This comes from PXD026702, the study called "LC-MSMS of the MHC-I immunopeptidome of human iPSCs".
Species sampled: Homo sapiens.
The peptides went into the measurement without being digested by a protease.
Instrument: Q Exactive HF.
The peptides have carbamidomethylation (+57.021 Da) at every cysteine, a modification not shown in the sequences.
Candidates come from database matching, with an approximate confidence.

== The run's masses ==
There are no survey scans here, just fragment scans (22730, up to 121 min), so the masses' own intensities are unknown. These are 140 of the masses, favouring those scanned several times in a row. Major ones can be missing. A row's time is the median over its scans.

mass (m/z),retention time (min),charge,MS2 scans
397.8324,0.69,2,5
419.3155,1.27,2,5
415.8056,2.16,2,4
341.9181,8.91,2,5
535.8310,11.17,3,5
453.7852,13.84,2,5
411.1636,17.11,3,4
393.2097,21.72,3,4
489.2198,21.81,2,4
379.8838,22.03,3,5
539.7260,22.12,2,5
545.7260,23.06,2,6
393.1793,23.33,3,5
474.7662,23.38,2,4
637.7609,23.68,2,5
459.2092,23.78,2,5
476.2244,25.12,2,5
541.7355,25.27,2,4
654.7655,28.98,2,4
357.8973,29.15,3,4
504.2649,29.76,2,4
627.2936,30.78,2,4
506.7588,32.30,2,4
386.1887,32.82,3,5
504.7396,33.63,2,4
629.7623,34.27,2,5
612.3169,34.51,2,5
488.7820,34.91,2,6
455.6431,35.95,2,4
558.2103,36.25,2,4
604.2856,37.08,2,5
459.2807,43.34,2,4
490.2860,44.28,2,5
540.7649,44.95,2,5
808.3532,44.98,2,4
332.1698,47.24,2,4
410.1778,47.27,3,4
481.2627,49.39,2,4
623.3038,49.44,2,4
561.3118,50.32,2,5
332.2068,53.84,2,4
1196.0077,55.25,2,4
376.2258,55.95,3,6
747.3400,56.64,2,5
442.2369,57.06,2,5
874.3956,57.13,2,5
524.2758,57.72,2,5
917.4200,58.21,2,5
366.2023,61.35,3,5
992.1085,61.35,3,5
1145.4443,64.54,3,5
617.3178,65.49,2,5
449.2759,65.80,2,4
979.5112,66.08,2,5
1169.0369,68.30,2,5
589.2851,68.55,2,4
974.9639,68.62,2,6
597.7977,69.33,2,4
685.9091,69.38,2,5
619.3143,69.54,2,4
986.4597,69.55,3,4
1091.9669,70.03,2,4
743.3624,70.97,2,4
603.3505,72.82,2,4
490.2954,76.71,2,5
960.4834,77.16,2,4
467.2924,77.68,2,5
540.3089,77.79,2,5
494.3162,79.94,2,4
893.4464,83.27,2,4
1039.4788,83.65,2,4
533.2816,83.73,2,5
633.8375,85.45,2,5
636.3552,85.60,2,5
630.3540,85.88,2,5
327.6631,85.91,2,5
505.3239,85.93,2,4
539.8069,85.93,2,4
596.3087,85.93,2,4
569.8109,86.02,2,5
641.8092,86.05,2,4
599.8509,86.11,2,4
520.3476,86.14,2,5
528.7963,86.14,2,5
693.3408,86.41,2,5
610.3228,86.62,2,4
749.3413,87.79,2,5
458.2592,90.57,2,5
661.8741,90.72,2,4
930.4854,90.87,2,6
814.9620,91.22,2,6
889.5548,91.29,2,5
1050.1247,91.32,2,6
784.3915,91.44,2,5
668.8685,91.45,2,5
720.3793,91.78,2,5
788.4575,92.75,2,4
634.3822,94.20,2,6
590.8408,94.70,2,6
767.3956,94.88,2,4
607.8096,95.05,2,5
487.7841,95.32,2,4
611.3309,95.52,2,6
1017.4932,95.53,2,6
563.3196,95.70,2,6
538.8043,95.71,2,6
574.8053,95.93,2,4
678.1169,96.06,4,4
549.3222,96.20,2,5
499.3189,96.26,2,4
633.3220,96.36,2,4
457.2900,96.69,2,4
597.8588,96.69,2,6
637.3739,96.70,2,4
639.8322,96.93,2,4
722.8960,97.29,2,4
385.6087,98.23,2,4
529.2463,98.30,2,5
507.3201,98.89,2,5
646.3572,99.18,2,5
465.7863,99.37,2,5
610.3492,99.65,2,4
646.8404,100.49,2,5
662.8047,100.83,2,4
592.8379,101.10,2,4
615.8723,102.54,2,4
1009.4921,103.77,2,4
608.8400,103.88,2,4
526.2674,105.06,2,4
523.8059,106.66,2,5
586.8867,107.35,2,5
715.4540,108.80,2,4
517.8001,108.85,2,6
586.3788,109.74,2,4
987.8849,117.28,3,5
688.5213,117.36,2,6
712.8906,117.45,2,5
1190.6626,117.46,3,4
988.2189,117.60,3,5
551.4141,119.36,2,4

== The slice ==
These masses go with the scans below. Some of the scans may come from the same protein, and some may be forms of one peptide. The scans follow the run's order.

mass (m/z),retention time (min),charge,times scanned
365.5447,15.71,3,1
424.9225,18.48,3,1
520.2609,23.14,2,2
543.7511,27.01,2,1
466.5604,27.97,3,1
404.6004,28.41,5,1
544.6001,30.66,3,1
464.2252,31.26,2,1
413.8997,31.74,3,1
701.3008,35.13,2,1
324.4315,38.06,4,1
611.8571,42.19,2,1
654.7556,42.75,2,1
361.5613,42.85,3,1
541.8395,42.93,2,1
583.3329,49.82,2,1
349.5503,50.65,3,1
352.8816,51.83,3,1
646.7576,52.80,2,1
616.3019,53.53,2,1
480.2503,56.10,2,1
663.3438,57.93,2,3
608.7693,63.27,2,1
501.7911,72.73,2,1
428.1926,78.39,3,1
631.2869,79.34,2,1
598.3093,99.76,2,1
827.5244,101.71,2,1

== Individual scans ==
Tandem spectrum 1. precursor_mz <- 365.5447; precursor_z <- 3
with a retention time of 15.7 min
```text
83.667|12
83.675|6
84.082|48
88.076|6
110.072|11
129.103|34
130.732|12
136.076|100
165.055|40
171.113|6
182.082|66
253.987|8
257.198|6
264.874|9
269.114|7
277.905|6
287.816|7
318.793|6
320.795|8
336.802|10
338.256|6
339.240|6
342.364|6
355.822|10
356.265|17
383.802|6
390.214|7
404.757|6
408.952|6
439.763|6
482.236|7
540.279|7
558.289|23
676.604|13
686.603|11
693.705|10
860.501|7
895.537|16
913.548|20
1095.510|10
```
Assignment: KKVPKGTSSY (0.90)
From: Pre-rRNA-processing protein TSR1 homolog (TSR1, Q2NL82)
Annotated peaks: 84.082 is imm(K-NH3) | 129.103 is b2²⁺ | 136.076 is imm(Y) | 182.082 is y1 | 257.198 is b2 | 269.114 is y2 | 338.256 is b3-H2O | 339.240 is b3-NH3 | 356.265 is b3 | 404.757 is b8-H2O²⁺ | 558.289 is internal PKGTSS | 895.537 is b9-H2O | 913.548 is b9

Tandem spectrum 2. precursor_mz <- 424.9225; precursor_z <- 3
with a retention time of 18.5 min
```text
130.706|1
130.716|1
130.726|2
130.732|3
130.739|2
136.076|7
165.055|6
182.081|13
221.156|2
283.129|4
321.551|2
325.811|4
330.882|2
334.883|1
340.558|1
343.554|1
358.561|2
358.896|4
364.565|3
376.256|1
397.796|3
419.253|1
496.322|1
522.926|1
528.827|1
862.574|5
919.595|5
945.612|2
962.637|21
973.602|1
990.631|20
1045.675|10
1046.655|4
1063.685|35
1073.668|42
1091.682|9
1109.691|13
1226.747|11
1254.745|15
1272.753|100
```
Assignment: RKRPVPKGATY (0.99)
From: Large ribosomal subunit protein eL15 (RPL15, P61313)
Annotated peaks: 136.076 is imm(Y) | 182.081 is y1 | 221.156 is b3²⁺ | 283.129 is y2 | 862.574 is b7 | 919.595 is b8 | 962.637 is a9 | 973.602 is b9-NH3 | 990.631 is b9 | 1063.685 is a10 | 1073.668 is b10-H2O | 1091.682 is b10 | 1272.753 is precursor

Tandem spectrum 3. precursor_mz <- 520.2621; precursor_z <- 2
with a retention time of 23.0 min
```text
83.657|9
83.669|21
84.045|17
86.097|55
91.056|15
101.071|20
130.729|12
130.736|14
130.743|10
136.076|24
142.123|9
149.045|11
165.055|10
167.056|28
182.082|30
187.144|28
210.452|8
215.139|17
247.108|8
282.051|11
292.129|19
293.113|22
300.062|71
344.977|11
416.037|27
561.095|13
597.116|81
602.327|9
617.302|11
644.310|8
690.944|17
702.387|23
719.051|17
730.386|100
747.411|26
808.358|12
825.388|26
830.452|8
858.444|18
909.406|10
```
Assignment: LTSRGSQQY (0.98)
From: Tubulin beta chain (TUBB, P07437) (or a close relative)
Annotated peaks: 84.045 is imm(Q-NH3) | 86.097 is imm(L/I) | 101.071 is imm(Q) | 136.076 is imm(Y) | 182.082 is y1 | 187.144 is a2 | 215.139 is b2 | 292.129 is y2-H2O | 293.113 is y2-NH3 | 602.327 is b6 | 702.387 is a7 | 730.386 is b7 | 808.358 is y7-NH3 | 825.388 is y7 | 830.452 is a8 | 858.444 is b8 | 909.406 is y8-NH3

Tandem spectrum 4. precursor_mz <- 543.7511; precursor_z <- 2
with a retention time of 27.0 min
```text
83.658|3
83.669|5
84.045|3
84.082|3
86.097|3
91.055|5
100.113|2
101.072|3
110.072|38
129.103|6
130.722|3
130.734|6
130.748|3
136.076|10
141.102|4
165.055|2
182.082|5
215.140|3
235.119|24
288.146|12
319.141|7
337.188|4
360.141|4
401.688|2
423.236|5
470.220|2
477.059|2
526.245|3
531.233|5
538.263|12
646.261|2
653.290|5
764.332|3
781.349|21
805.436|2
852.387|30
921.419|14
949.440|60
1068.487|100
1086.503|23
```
Assignment: HPAQDDRTF (0.99)
From: Kinesin-like protein KIF1A (KIF1A, Q12756)
Annotated peaks: 84.045 is imm(Q-NH3) | 101.072 is imm(Q) | 110.072 is imm(H) | 235.119 is b2 | 288.146 is b3-H2O | 401.688 is b7-H2O²⁺ | 423.236 is y3 | 531.233 is b5-H2O | 538.263 is y4 | 646.261 is b6-H2O | 653.290 is y5 | 781.349 is y6 | 852.387 is y7 | 921.419 is b8 | 949.440 is y8 | 1086.503 is precursor

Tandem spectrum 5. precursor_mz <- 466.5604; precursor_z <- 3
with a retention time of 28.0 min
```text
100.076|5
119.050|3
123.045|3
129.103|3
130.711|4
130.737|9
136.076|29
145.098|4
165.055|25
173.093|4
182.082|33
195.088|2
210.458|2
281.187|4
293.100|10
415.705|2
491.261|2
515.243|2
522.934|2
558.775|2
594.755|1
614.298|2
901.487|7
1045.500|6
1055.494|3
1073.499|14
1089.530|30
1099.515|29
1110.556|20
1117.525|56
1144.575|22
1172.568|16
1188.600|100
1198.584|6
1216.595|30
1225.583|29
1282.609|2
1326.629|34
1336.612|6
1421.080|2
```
Assignment: ATDEGRRETTVY (0.99)
From: Surfeit locus protein 2 (SURF2, Q15527)
Annotated peaks: 136.076 is imm(Y) | 145.098 is a2 | 173.093 is b2 | 182.082 is y1 | 491.261 is y8²⁺ | 1089.530 is a10 | 1099.515 is b10-H2O | 1110.556 is y9 | 1117.525 is b10 | 1188.600 is a11 | 1198.584 is b11-H2O | 1216.595 is b11 | 1225.583 is y10 | 1326.629 is y11

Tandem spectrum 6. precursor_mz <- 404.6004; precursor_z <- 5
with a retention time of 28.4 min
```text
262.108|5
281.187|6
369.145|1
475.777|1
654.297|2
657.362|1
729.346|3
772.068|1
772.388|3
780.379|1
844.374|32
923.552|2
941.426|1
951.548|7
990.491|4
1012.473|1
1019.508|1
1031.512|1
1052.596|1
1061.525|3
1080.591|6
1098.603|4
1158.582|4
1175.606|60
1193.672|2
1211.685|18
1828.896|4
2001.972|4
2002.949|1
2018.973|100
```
Assignment: (ac)-MQRRDDPAARMSRSSGR (0.90)
From: KH domain-containing, RNA-binding, signal transduction-associated protein 1 (KHDRBS1, Q07666)
Annotated peaks: 729.346 is b5 | 780.379 is y7 | 844.374 is b6 | 941.426 is b7 | 990.491 is y9-NH3 | 1012.473 is b8 | 1061.525 is y10-NH3 | 1158.582 is y11-NH3 | 1175.606 is y11 | 1828.896 is y16-NH3 | 2018.973 is precursor

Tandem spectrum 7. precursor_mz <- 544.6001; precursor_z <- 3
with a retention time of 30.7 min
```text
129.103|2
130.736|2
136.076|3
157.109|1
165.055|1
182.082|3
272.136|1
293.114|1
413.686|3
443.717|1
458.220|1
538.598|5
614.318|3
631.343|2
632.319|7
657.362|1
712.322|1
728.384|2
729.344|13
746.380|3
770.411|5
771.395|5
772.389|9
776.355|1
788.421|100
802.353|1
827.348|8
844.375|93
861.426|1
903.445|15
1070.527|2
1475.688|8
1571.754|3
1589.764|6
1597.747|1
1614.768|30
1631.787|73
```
Relative to scan 6, the neutral mass is about 387.19 Da lighter. The peaks in common include that scan's b5 and b6. Moved by the same mass: scan 6's y11 to 788.421 (y7 here).
Assignment: (ac)-MQRRDDPAARMSR (0.90)
From: KH domain-containing, RNA-binding, signal transduction-associated protein 1 (KHDRBS1, Q07666)
Annotated peaks: 157.109 is y1-H2O | 272.136 is internal RD | 413.686 is b6-H2O²⁺ | 443.717 is y8-NH3²⁺ | 458.220 is b3 | 538.598 is precursor-H2O³⁺ | 614.318 is b4 | 712.322 is b5-NH3 | 729.344 is b5 | 770.411 is y7-H2O | 771.395 is y7-NH3 | 788.421 is y7 | 827.348 is b6-NH3 | 844.375 is b6 | 903.445 is y8 | 1631.787 is precursor

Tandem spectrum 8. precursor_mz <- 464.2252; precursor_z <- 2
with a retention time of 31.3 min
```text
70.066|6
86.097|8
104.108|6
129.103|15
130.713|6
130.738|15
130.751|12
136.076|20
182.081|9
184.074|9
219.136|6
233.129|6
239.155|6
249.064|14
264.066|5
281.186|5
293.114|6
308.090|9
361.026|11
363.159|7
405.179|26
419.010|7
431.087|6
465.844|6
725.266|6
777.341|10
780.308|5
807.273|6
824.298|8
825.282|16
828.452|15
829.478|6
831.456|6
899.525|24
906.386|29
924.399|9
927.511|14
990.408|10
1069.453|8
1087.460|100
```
Assignment: STDGIGKSY (0.60) / other (0.40)
From: Very-long-chain 3-oxoacyl-CoA reductase (HSD17B12, Q53GQ0), if the peptide is right
Annotated peaks: 86.097 is imm(L/I) | 136.076 is imm(Y) | 182.081 is y1

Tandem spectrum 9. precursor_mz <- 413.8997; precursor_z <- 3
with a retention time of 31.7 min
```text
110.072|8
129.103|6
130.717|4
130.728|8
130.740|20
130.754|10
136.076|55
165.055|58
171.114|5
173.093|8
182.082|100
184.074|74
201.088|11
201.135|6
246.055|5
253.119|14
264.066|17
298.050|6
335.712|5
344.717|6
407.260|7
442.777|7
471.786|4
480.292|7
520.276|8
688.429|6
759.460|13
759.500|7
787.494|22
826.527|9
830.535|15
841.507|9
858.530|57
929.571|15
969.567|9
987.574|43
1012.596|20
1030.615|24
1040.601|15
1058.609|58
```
Assignment: RKFKQVAEAY (0.99)
From: DnaJ homolog subfamily B member 6 (DNAJB6, O75190)
Annotated peaks: 136.076 is imm(Y) | 171.114 is internal VA | 173.093 is internal AE-CO | 182.082 is y1 | 201.088 is internal AE | 253.119 is y2 | 335.712 is b5-H2O²⁺ | 344.717 is b5²⁺ | 688.429 is b5 | 759.500 is a6 | 787.494 is b6 | 830.535 is a7 | 841.507 is b7-NH3 | 858.530 is b7 | 969.567 is b8-H2O | 987.574 is b8 | 1030.615 is a9 | 1040.601 is b9-H2O | 1058.609 is b9

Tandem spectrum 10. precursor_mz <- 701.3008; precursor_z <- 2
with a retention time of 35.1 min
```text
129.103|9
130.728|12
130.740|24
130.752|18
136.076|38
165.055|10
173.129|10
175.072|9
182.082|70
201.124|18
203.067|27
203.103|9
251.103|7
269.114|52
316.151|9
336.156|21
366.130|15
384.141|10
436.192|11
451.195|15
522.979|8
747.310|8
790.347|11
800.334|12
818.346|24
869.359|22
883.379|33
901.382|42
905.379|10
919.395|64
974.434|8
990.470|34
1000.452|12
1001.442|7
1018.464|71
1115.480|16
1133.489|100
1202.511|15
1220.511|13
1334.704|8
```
Assignment: EVDRSCATVDSY (0.99)
From: Activating transcription factor 7-interacting protein 1 (ATF7IP, Q6VMQ6)
Annotated peaks: 136.076 is imm(Y) | 175.072 is internal DS-CO | 182.082 is y1 | 201.124 is a2 | 203.067 is internal DS | 251.103 is y2-H2O | 269.114 is y2 | 316.151 is a3 | 366.130 is y3-H2O | 384.141 is y3 | 451.195 is b8-H2O²⁺ | 747.310 is b6 | 790.347 is a7 | 800.334 is b7-H2O | 818.346 is b7 | 901.382 is b8-H2O | 919.395 is b8 | 990.470 is a9 | 1000.452 is b9-H2O | 1001.442 is b9-NH3 | 1018.464 is b9 | 1115.480 is b10-H2O | 1133.489 is b10 | 1202.511 is b11-H2O

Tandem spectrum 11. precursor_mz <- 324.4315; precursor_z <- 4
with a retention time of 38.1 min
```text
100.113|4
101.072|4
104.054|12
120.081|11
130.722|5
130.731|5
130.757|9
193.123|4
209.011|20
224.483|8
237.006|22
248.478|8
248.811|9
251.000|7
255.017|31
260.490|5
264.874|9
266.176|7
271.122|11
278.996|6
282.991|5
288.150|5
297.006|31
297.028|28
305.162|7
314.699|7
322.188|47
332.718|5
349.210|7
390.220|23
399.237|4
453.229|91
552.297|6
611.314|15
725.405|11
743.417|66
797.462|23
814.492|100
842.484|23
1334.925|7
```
Assignment: RKKQSDVMRF (0.90)
From: Large ribosomal subunit protein eL15 (RPL15, P61313)
Annotated peaks: 101.072 is imm(Q) | 104.054 is imm(M) | 120.081 is imm(F) | 248.478 is b6³⁺ | 288.150 is internal MR | 305.162 is y2-NH3 | 314.699 is b5²⁺ | 322.188 is y2 | 453.229 is y3 | 552.297 is y4 | 725.405 is b6-H2O | 743.417 is b6 | 814.492 is a7 | 842.484 is b7

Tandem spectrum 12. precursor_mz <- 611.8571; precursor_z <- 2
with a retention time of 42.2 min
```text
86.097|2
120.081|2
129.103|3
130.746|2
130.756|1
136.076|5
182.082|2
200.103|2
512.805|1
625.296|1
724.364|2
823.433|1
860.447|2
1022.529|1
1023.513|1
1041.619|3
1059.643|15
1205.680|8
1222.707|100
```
Assignment: YKRNPILRY (0.90)
From: Unconventional myosin-X (MYO10, Q9HD67)
Annotated peaks: 86.097 is imm(L/I) | 136.076 is imm(Y) | 182.082 is y1 | 512.805 is b8-NH3²⁺ | 1041.619 is b8 | 1059.643 is y8 | 1222.707 is precursor

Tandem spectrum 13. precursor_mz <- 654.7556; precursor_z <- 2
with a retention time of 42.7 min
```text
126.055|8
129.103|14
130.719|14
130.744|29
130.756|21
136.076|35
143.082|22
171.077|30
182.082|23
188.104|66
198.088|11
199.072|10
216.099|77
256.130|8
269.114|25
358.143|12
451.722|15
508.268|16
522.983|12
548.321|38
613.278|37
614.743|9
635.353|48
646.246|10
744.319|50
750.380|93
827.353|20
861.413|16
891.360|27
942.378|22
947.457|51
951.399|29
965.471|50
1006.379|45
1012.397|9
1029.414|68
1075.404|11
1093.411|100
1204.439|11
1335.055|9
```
Assignment: NTSDM(ox)MGRMSY (0.98)
From: AT-rich interactive domain-containing protein 1A (ARID1A, O14497)
Annotated peaks: 136.076 is imm(Y) | 182.082 is y1 | 188.104 is a2 | 198.088 is b2-H2O | 199.072 is b2-NH3 | 216.099 is b2 | 269.114 is y2 | 613.278 is y5 | 646.246 is precursor-NH3²⁺ | 744.319 is y6 | 827.353 is y7-CH4SO | 891.360 is y7 | 942.378 is y8-CH4SO | 1006.379 is y8 | 1029.414 is y9-CH4SO | 1075.404 is y9-H2O | 1093.411 is y9

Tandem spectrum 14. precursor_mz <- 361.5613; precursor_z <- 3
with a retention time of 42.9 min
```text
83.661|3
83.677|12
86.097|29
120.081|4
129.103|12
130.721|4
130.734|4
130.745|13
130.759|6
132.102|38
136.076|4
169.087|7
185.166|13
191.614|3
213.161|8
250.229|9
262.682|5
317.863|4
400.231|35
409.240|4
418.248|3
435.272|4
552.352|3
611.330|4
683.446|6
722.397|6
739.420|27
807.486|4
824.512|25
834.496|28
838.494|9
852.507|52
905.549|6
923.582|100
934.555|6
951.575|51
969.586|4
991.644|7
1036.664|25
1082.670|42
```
Assignment: RKDPNKLVL (0.99)
From: Glutamine synthetase (GLUL, P15104)
Annotated peaks: 86.097 is imm(L/I) | 132.102 is y1 | 191.614 is b3-H2O²⁺ | 213.161 is y2-H2O | 400.231 is b3 | 418.248 is b7-NH3²⁺ | 552.352 is internal PNKLV | 611.330 is b5 | 683.446 is y6 | 722.397 is b6-NH3 | 739.420 is b6 | 824.512 is a7 | 834.496 is b7-H2O | 852.507 is b7 | 923.582 is a8 | 934.555 is b8-NH3 | 951.575 is b8 | 1082.670 is precursor

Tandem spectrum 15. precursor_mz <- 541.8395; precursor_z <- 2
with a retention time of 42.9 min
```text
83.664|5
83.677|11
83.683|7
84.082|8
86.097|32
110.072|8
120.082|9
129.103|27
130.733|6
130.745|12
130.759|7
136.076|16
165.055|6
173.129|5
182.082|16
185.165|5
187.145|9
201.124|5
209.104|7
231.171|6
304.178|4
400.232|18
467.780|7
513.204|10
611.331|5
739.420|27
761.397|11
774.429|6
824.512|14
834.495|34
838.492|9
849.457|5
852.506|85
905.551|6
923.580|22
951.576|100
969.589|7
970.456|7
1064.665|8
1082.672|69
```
Same neutral mass as scan 14, in a different charge state and at about the same time. The peaks in common include that scan's b3, b5, b6, b7 and b8.
Assignment: RKDPNKLVL (0.99)
From: Glutamine synthetase (GLUL, P15104)
Annotated peaks: 84.082 is imm(K-NH3) | 86.097 is imm(L/I) | 231.171 is y2 | 400.232 is b3 | 467.780 is b8-NH3²⁺ | 611.331 is b5 | 739.420 is b6 | 824.512 is a7 | 834.495 is b7-H2O | 852.506 is b7 | 923.580 is a8 | 951.576 is b8 | 1082.672 is precursor

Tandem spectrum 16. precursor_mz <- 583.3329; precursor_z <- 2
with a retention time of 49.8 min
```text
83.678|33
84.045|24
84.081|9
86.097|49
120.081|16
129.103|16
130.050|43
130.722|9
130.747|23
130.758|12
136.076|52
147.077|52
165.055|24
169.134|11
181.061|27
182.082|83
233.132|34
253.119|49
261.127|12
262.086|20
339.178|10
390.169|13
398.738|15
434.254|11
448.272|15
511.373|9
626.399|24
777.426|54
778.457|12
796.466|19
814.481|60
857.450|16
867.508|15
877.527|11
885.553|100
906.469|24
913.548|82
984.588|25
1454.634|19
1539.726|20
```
Assignment: RKILDTSVAY (0.99)
From: Kinesin-like protein KIF1B (KIF1B, O60333)
Annotated peaks: 84.081 is imm(K-NH3) | 86.097 is imm(L/I) | 136.076 is imm(Y) | 182.082 is y1 | 253.119 is y2 | 398.738 is b7-H2O²⁺ | 448.272 is b8-H2O²⁺ | 511.373 is b4 | 626.399 is b5 | 796.466 is b7-H2O | 814.481 is b7 | 885.553 is a8 | 913.548 is b8 | 984.588 is b9

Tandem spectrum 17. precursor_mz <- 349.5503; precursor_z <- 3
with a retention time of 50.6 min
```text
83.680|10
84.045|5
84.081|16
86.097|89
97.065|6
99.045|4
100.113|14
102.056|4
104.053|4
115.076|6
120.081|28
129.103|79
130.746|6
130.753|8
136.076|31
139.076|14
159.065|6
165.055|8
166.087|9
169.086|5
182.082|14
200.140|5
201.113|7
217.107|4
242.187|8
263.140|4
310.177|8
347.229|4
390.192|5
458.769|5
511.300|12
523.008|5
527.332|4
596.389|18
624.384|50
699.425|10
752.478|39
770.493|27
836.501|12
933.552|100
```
Assignment: LPSRGILKY (0.99)
From: Unconventional myosin-X (MYO10, Q9HD67)
Annotated peaks: 84.081 is imm(K-NH3) | 86.097 is imm(L/I) | 136.076 is imm(Y) | 182.082 is y1 | 242.187 is internal LK | 310.177 is y2 | 458.769 is y8-NH3²⁺ | 511.300 is b5 | 596.389 is a6 | 624.384 is b6 | 836.501 is y7 | 933.552 is y8

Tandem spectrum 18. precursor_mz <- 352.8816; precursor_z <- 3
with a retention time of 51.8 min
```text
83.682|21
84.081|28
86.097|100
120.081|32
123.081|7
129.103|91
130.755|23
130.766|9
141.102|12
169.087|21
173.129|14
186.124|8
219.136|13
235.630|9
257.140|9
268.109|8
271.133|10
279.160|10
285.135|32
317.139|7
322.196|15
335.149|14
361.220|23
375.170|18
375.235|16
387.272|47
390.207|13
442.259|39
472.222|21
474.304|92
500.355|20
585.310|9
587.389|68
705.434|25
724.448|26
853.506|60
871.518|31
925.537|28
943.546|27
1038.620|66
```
Assignment: GKFHSIVRL (0.99)
From: Nucleolar protein 56 (NOP56, O00567)
Annotated peaks: 84.081 is imm(K-NH3) | 86.097 is imm(L/I) | 120.081 is imm(F) | 186.124 is b2 | 235.630 is b4²⁺ | 387.272 is y3 | 500.355 is y4 | 587.389 is y5 | 724.448 is y6 | 853.506 is y7-H2O | 871.518 is y7 | 925.537 is b8
Probable second peptide in the scan: KMDPIISRV (3+), giving 361.220 is y3 | 375.170 is b3 | 472.222 is b4 | 474.304 is y4 | 585.310 is b5

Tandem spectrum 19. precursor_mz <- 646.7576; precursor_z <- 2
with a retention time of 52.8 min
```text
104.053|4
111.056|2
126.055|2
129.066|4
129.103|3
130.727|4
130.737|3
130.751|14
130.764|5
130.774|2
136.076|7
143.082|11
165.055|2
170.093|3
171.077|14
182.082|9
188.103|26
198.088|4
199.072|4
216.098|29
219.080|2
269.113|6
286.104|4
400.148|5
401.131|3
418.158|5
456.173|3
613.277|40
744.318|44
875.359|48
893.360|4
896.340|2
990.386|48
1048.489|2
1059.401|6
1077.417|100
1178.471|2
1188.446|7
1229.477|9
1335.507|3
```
Against scan 13, the neutral mass is about 16.00 Da lighter. Recurring here: that scan's b2, y1, y2, y5 and y6. Moved by the same mass: scan 13's y7 to 875.359, y8 to 990.386, y9 to 1077.417.
Assignment: NTSDMMGRMSY (0.99)
From: AT-rich interactive domain-containing protein 1A (ARID1A, O14497)
Annotated peaks: 104.053 is imm(M) | 136.076 is imm(Y) | 182.082 is y1 | 188.103 is a2 | 198.088 is b2-H2O | 199.072 is b2-NH3 | 216.098 is b2 | 219.080 is internal MS | 269.113 is y2 | 286.104 is b3-NH3 | 401.131 is b4-NH3 | 418.158 is b4 | 613.277 is y5 | 744.318 is y6 | 875.359 is y7 | 893.360 is b8 | 990.386 is y8 | 1059.401 is y9-H2O | 1077.417 is y9 | 1178.471 is y10

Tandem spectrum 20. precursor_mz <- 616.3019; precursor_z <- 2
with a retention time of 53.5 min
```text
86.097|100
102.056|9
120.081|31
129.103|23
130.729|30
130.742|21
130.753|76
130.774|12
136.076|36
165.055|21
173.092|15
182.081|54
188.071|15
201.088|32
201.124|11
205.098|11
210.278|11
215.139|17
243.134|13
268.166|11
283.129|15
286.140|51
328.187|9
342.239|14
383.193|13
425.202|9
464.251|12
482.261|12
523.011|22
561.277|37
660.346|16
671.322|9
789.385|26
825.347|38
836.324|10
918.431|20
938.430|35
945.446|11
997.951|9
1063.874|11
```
Assignment: EAIEEVKNGGW (0.99)
From: Glyoxylate reductase/hydroxypyruvate reductase (GRHPR, Q9UBQ7)
Annotated peaks: 86.097 is imm(L/I) | 102.056 is a1 | 173.092 is a2 | 201.088 is b2 | 205.098 is y1 | 425.202 is b4-H2O | 561.277 is y5 | 660.346 is y6 | 671.322 is b6 | 789.385 is y7 | 918.431 is y8

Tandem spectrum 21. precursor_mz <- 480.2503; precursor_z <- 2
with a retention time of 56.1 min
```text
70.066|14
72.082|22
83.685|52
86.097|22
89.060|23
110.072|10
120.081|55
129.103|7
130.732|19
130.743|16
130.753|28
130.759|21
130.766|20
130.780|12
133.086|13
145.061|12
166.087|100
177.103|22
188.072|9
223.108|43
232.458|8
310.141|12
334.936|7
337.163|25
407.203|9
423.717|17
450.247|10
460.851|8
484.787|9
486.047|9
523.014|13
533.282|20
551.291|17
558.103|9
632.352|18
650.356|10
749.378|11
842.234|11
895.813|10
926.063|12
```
Assignment: AQHLTVSGF (0.99)
From: Serine/threonine-protein kinase greatwall (MASTL, Q96GX5)
Annotated peaks: 72.082 is imm(V) | 86.097 is imm(L/I) | 110.072 is imm(H) | 120.081 is imm(F) | 145.061 is internal SG | 166.087 is y1 | 223.108 is y2 | 310.141 is y3 | 337.163 is b3 | 450.247 is b4 | 533.282 is b5-H2O | 551.291 is b5 | 632.352 is b6-H2O

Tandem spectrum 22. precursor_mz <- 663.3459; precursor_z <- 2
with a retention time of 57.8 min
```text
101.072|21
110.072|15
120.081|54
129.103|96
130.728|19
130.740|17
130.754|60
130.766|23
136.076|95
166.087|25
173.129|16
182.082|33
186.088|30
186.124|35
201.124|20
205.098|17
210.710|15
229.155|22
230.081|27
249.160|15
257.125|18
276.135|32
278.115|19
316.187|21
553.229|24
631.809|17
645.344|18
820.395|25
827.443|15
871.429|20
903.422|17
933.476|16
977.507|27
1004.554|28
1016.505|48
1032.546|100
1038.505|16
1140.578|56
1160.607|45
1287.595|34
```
Assignment: GKYAERDIVQF (0.99)
From: Copine-8 (CPNE8, Q86YQ8)
Annotated peaks: 101.072 is imm(Q) | 120.081 is imm(F) | 136.076 is imm(Y) | 166.087 is y1 | 186.124 is b2 | 276.135 is y2-H2O | 820.395 is b7 | 933.476 is b8 | 977.507 is y8 | 1004.554 is a9 | 1032.546 is b9 | 1140.578 is y9 | 1160.607 is b10

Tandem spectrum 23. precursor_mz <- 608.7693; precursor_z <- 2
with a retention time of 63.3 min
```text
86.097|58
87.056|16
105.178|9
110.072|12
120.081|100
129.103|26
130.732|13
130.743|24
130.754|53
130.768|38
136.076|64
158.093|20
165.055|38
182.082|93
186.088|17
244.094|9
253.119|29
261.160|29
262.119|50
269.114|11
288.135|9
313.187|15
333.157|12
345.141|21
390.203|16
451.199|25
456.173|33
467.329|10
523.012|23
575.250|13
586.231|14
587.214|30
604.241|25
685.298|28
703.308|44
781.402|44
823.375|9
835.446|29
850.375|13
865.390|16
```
Assignment: QTDQMVFNAY (0.99)
From: Charged multivesicular body protein 7 (CHMP7, Q8WUX9)
Annotated peaks: 87.056 is imm(N) | 120.081 is imm(F) | 136.076 is imm(Y) | 158.093 is internal NA-CO | 182.082 is y1 | 186.088 is internal NA | 244.094 is internal DQ | 253.119 is y2 | 262.119 is internal FN | 333.157 is internal FNA | 345.141 is b3 | 456.173 is b4-NH3 | 586.231 is b5-H2O | 587.214 is b5-NH3 | 604.241 is b5 | 685.298 is b6-H2O | 703.308 is b6 | 850.375 is b7

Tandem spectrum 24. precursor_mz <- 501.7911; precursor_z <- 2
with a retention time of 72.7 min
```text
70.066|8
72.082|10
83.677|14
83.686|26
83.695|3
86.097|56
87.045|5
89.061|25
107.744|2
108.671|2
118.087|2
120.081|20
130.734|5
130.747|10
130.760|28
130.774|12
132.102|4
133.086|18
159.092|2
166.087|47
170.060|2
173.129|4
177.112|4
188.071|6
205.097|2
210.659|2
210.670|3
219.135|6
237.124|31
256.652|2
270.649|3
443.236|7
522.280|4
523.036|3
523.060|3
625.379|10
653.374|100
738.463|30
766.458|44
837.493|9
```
Assignment: RQGTPLIAF (0.90)
From: Pre-rRNA-processing protein TSR1 homolog (TSR1, Q2NL82)
Annotated peaks: 70.066 is imm(P) | 86.097 is imm(L/I) | 120.081 is imm(F) | 166.087 is y1 | 237.124 is y2 | 270.649 is b5²⁺ | 443.236 is b4 | 522.280 is b5-H2O | 625.379 is a6 | 653.374 is b6 | 738.463 is a7 | 766.458 is b7 | 837.493 is b8

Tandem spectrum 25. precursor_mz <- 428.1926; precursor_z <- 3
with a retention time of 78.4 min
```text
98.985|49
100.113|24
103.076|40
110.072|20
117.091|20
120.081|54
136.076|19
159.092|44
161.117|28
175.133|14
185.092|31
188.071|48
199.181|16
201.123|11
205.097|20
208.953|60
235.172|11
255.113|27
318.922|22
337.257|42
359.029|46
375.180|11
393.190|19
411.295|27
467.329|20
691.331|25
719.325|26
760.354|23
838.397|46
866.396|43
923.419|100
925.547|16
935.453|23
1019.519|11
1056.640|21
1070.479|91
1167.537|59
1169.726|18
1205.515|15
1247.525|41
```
Assignment: DPFYDRFHW (0.99)
From: Kinesin-like protein KIF1B (KIF1B, O60333)
Annotated peaks: 110.072 is imm(H) | 120.081 is imm(F) | 136.076 is imm(Y) | 159.092 is imm(W) | 185.092 is a2 | 205.097 is y1 | 760.354 is y5 | 923.419 is y6 | 1070.479 is y7 | 1167.537 is y8

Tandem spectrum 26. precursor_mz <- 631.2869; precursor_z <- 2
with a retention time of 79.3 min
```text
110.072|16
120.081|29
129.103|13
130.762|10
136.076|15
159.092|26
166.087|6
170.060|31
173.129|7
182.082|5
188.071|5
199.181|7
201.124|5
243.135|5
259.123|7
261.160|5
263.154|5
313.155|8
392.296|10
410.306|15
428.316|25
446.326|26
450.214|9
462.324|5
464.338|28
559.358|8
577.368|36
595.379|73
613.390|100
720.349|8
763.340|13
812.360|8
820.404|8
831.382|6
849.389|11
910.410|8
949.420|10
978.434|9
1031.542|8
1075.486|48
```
Assignment: WPEEGNVHFF (0.99)
From: Dynein axonemal assembly factor 9 (DNAAF9, Q5TEA3)
Annotated peaks: 110.072 is imm(H) | 120.081 is imm(F) | 159.092 is imm(W) | 166.087 is y1 | 313.155 is y2 | 450.214 is y3 | 720.349 is y6 | 812.360 is b7 | 831.382 is y7-H2O | 849.389 is y7 | 949.420 is b8 | 978.434 is y8 | 1075.486 is y9

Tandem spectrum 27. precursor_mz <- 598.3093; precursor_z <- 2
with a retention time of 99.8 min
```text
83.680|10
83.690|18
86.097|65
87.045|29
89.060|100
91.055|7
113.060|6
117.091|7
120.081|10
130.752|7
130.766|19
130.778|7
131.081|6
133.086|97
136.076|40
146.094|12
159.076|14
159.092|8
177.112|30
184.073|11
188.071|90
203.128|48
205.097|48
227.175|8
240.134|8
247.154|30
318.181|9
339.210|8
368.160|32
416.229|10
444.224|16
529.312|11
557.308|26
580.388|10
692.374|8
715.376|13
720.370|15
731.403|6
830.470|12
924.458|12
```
Assignment: SALPAAGFLYW (0.99)
From: Very-long-chain 3-oxoacyl-CoA reductase (HSD17B12, Q53GQ0)
Annotated peaks: 86.097 is imm(L/I) | 120.081 is imm(F) | 131.081 is a2 | 136.076 is imm(Y) | 159.076 is b2 | 159.092 is imm(W) | 205.097 is y1 | 240.134 is internal PAA | 318.181 is internal GFL | 368.160 is y2 | 444.224 is internal PAAGF | 557.308 is internal PAAGFL | 715.376 is b8 | 924.458 is y8

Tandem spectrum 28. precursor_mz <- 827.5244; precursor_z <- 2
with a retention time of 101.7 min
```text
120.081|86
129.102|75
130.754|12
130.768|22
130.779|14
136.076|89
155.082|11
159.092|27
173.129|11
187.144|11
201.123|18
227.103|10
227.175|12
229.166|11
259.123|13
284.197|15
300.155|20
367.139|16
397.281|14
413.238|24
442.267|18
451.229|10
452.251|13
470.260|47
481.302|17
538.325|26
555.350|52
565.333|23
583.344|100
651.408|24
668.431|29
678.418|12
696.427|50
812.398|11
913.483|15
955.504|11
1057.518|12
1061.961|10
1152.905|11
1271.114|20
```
Assignment: KKIIRRLYLKWH (0.60) / other (0.40)
From: Sacsin (SACS, Q9NZJ4), if the peptide is right
Annotated peaks: 136.076 is imm(Y) | 159.092 is imm(W) | 470.260 is y3 | 583.344 is y4

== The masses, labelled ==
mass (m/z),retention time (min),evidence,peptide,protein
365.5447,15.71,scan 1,KKVPKGTSSY,TSR1
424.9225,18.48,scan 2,RKRPVPKGATY,RPL15
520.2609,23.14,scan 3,LTSRGSQQY,TUBB (or a close relative)
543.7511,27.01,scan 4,HPAQDDRTF,KIF1A
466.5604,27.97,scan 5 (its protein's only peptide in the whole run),ATDEGRRETTVY,SURF2 (rests on one peptide)
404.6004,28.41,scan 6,(ac)-MQRRDDPAARMSRSSGR,KHDRBS1
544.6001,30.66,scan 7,(ac)-MQRRDDPAARMSR,KHDRBS1
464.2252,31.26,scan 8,STDGIGKSY (uncertain),"HSD17B12, if the peptide is right"
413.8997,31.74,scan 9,RKFKQVAEAY,DNAJB6
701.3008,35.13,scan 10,EVDRSCATVDSY,ATF7IP
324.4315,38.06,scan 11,RKKQSDVMRF,RPL15
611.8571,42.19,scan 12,YKRNPILRY,MYO10
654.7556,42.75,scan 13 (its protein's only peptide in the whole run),NTSDM(ox)MGRMSY,ARID1A (rests on one peptide)
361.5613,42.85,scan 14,RKDPNKLVL,GLUL
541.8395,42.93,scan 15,RKDPNKLVL,GLUL
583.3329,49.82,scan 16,RKILDTSVAY,KIF1B
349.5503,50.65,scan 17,LPSRGILKY,MYO10
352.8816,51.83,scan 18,GKFHSIVRL,NOP56
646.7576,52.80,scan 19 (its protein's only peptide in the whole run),NTSDMMGRMSY,ARID1A (rests on one peptide)
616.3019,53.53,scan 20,EAIEEVKNGGW,GRHPR
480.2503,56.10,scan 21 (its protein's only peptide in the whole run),AQHLTVSGF,MASTL (rests on one peptide)
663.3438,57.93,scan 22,GKYAERDIVQF,CPNE8
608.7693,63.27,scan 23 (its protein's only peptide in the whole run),QTDQMVFNAY,CHMP7 (rests on one peptide)
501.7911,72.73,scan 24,RQGTPLIAF,TSR1
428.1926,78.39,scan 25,DPFYDRFHW,KIF1B
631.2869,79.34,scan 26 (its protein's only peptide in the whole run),WPEEGNVHFF,DNAAF9 (rests on one peptide)
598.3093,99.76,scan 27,SALPAAGFLYW,HSD17B12
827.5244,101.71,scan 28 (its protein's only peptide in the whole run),KKIIRRLYLKWH (uncertain),"SACS, if the peptide is right (rests on one peptide)"

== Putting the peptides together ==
- Scans 1 and 24: 2 peptides of Pre-rRNA-processing protein TSR1 homolog (TSR1, Q2NL82). These scans cover residues 391-400 and 574-582 of its 804 residues.
- Scans 2 and 11: 2 peptides of Large ribosomal subunit protein eL15 (RPL15, P61313). These scans cover residues 12-21 and 71-81 of its 204 residues.
- Scans 6 and 7: 2 peptides of KH domain-containing, RNA-binding, signal transduction-associated protein 1 (KHDRBS1, Q07666). These scans cover residues 1-17 of its 443 residues.
- Scans 12 and 17: 2 peptides of Unconventional myosin-X (MYO10, Q9HD67). These scans cover residues 1527-1535 and 1640-1648 of its 2058 residues.
- Scans 16 and 25: 2 peptides of Kinesin-like protein KIF1B (KIF1B, O60333). These scans cover residues 878-886 and 1462-1471 of its 1816 residues.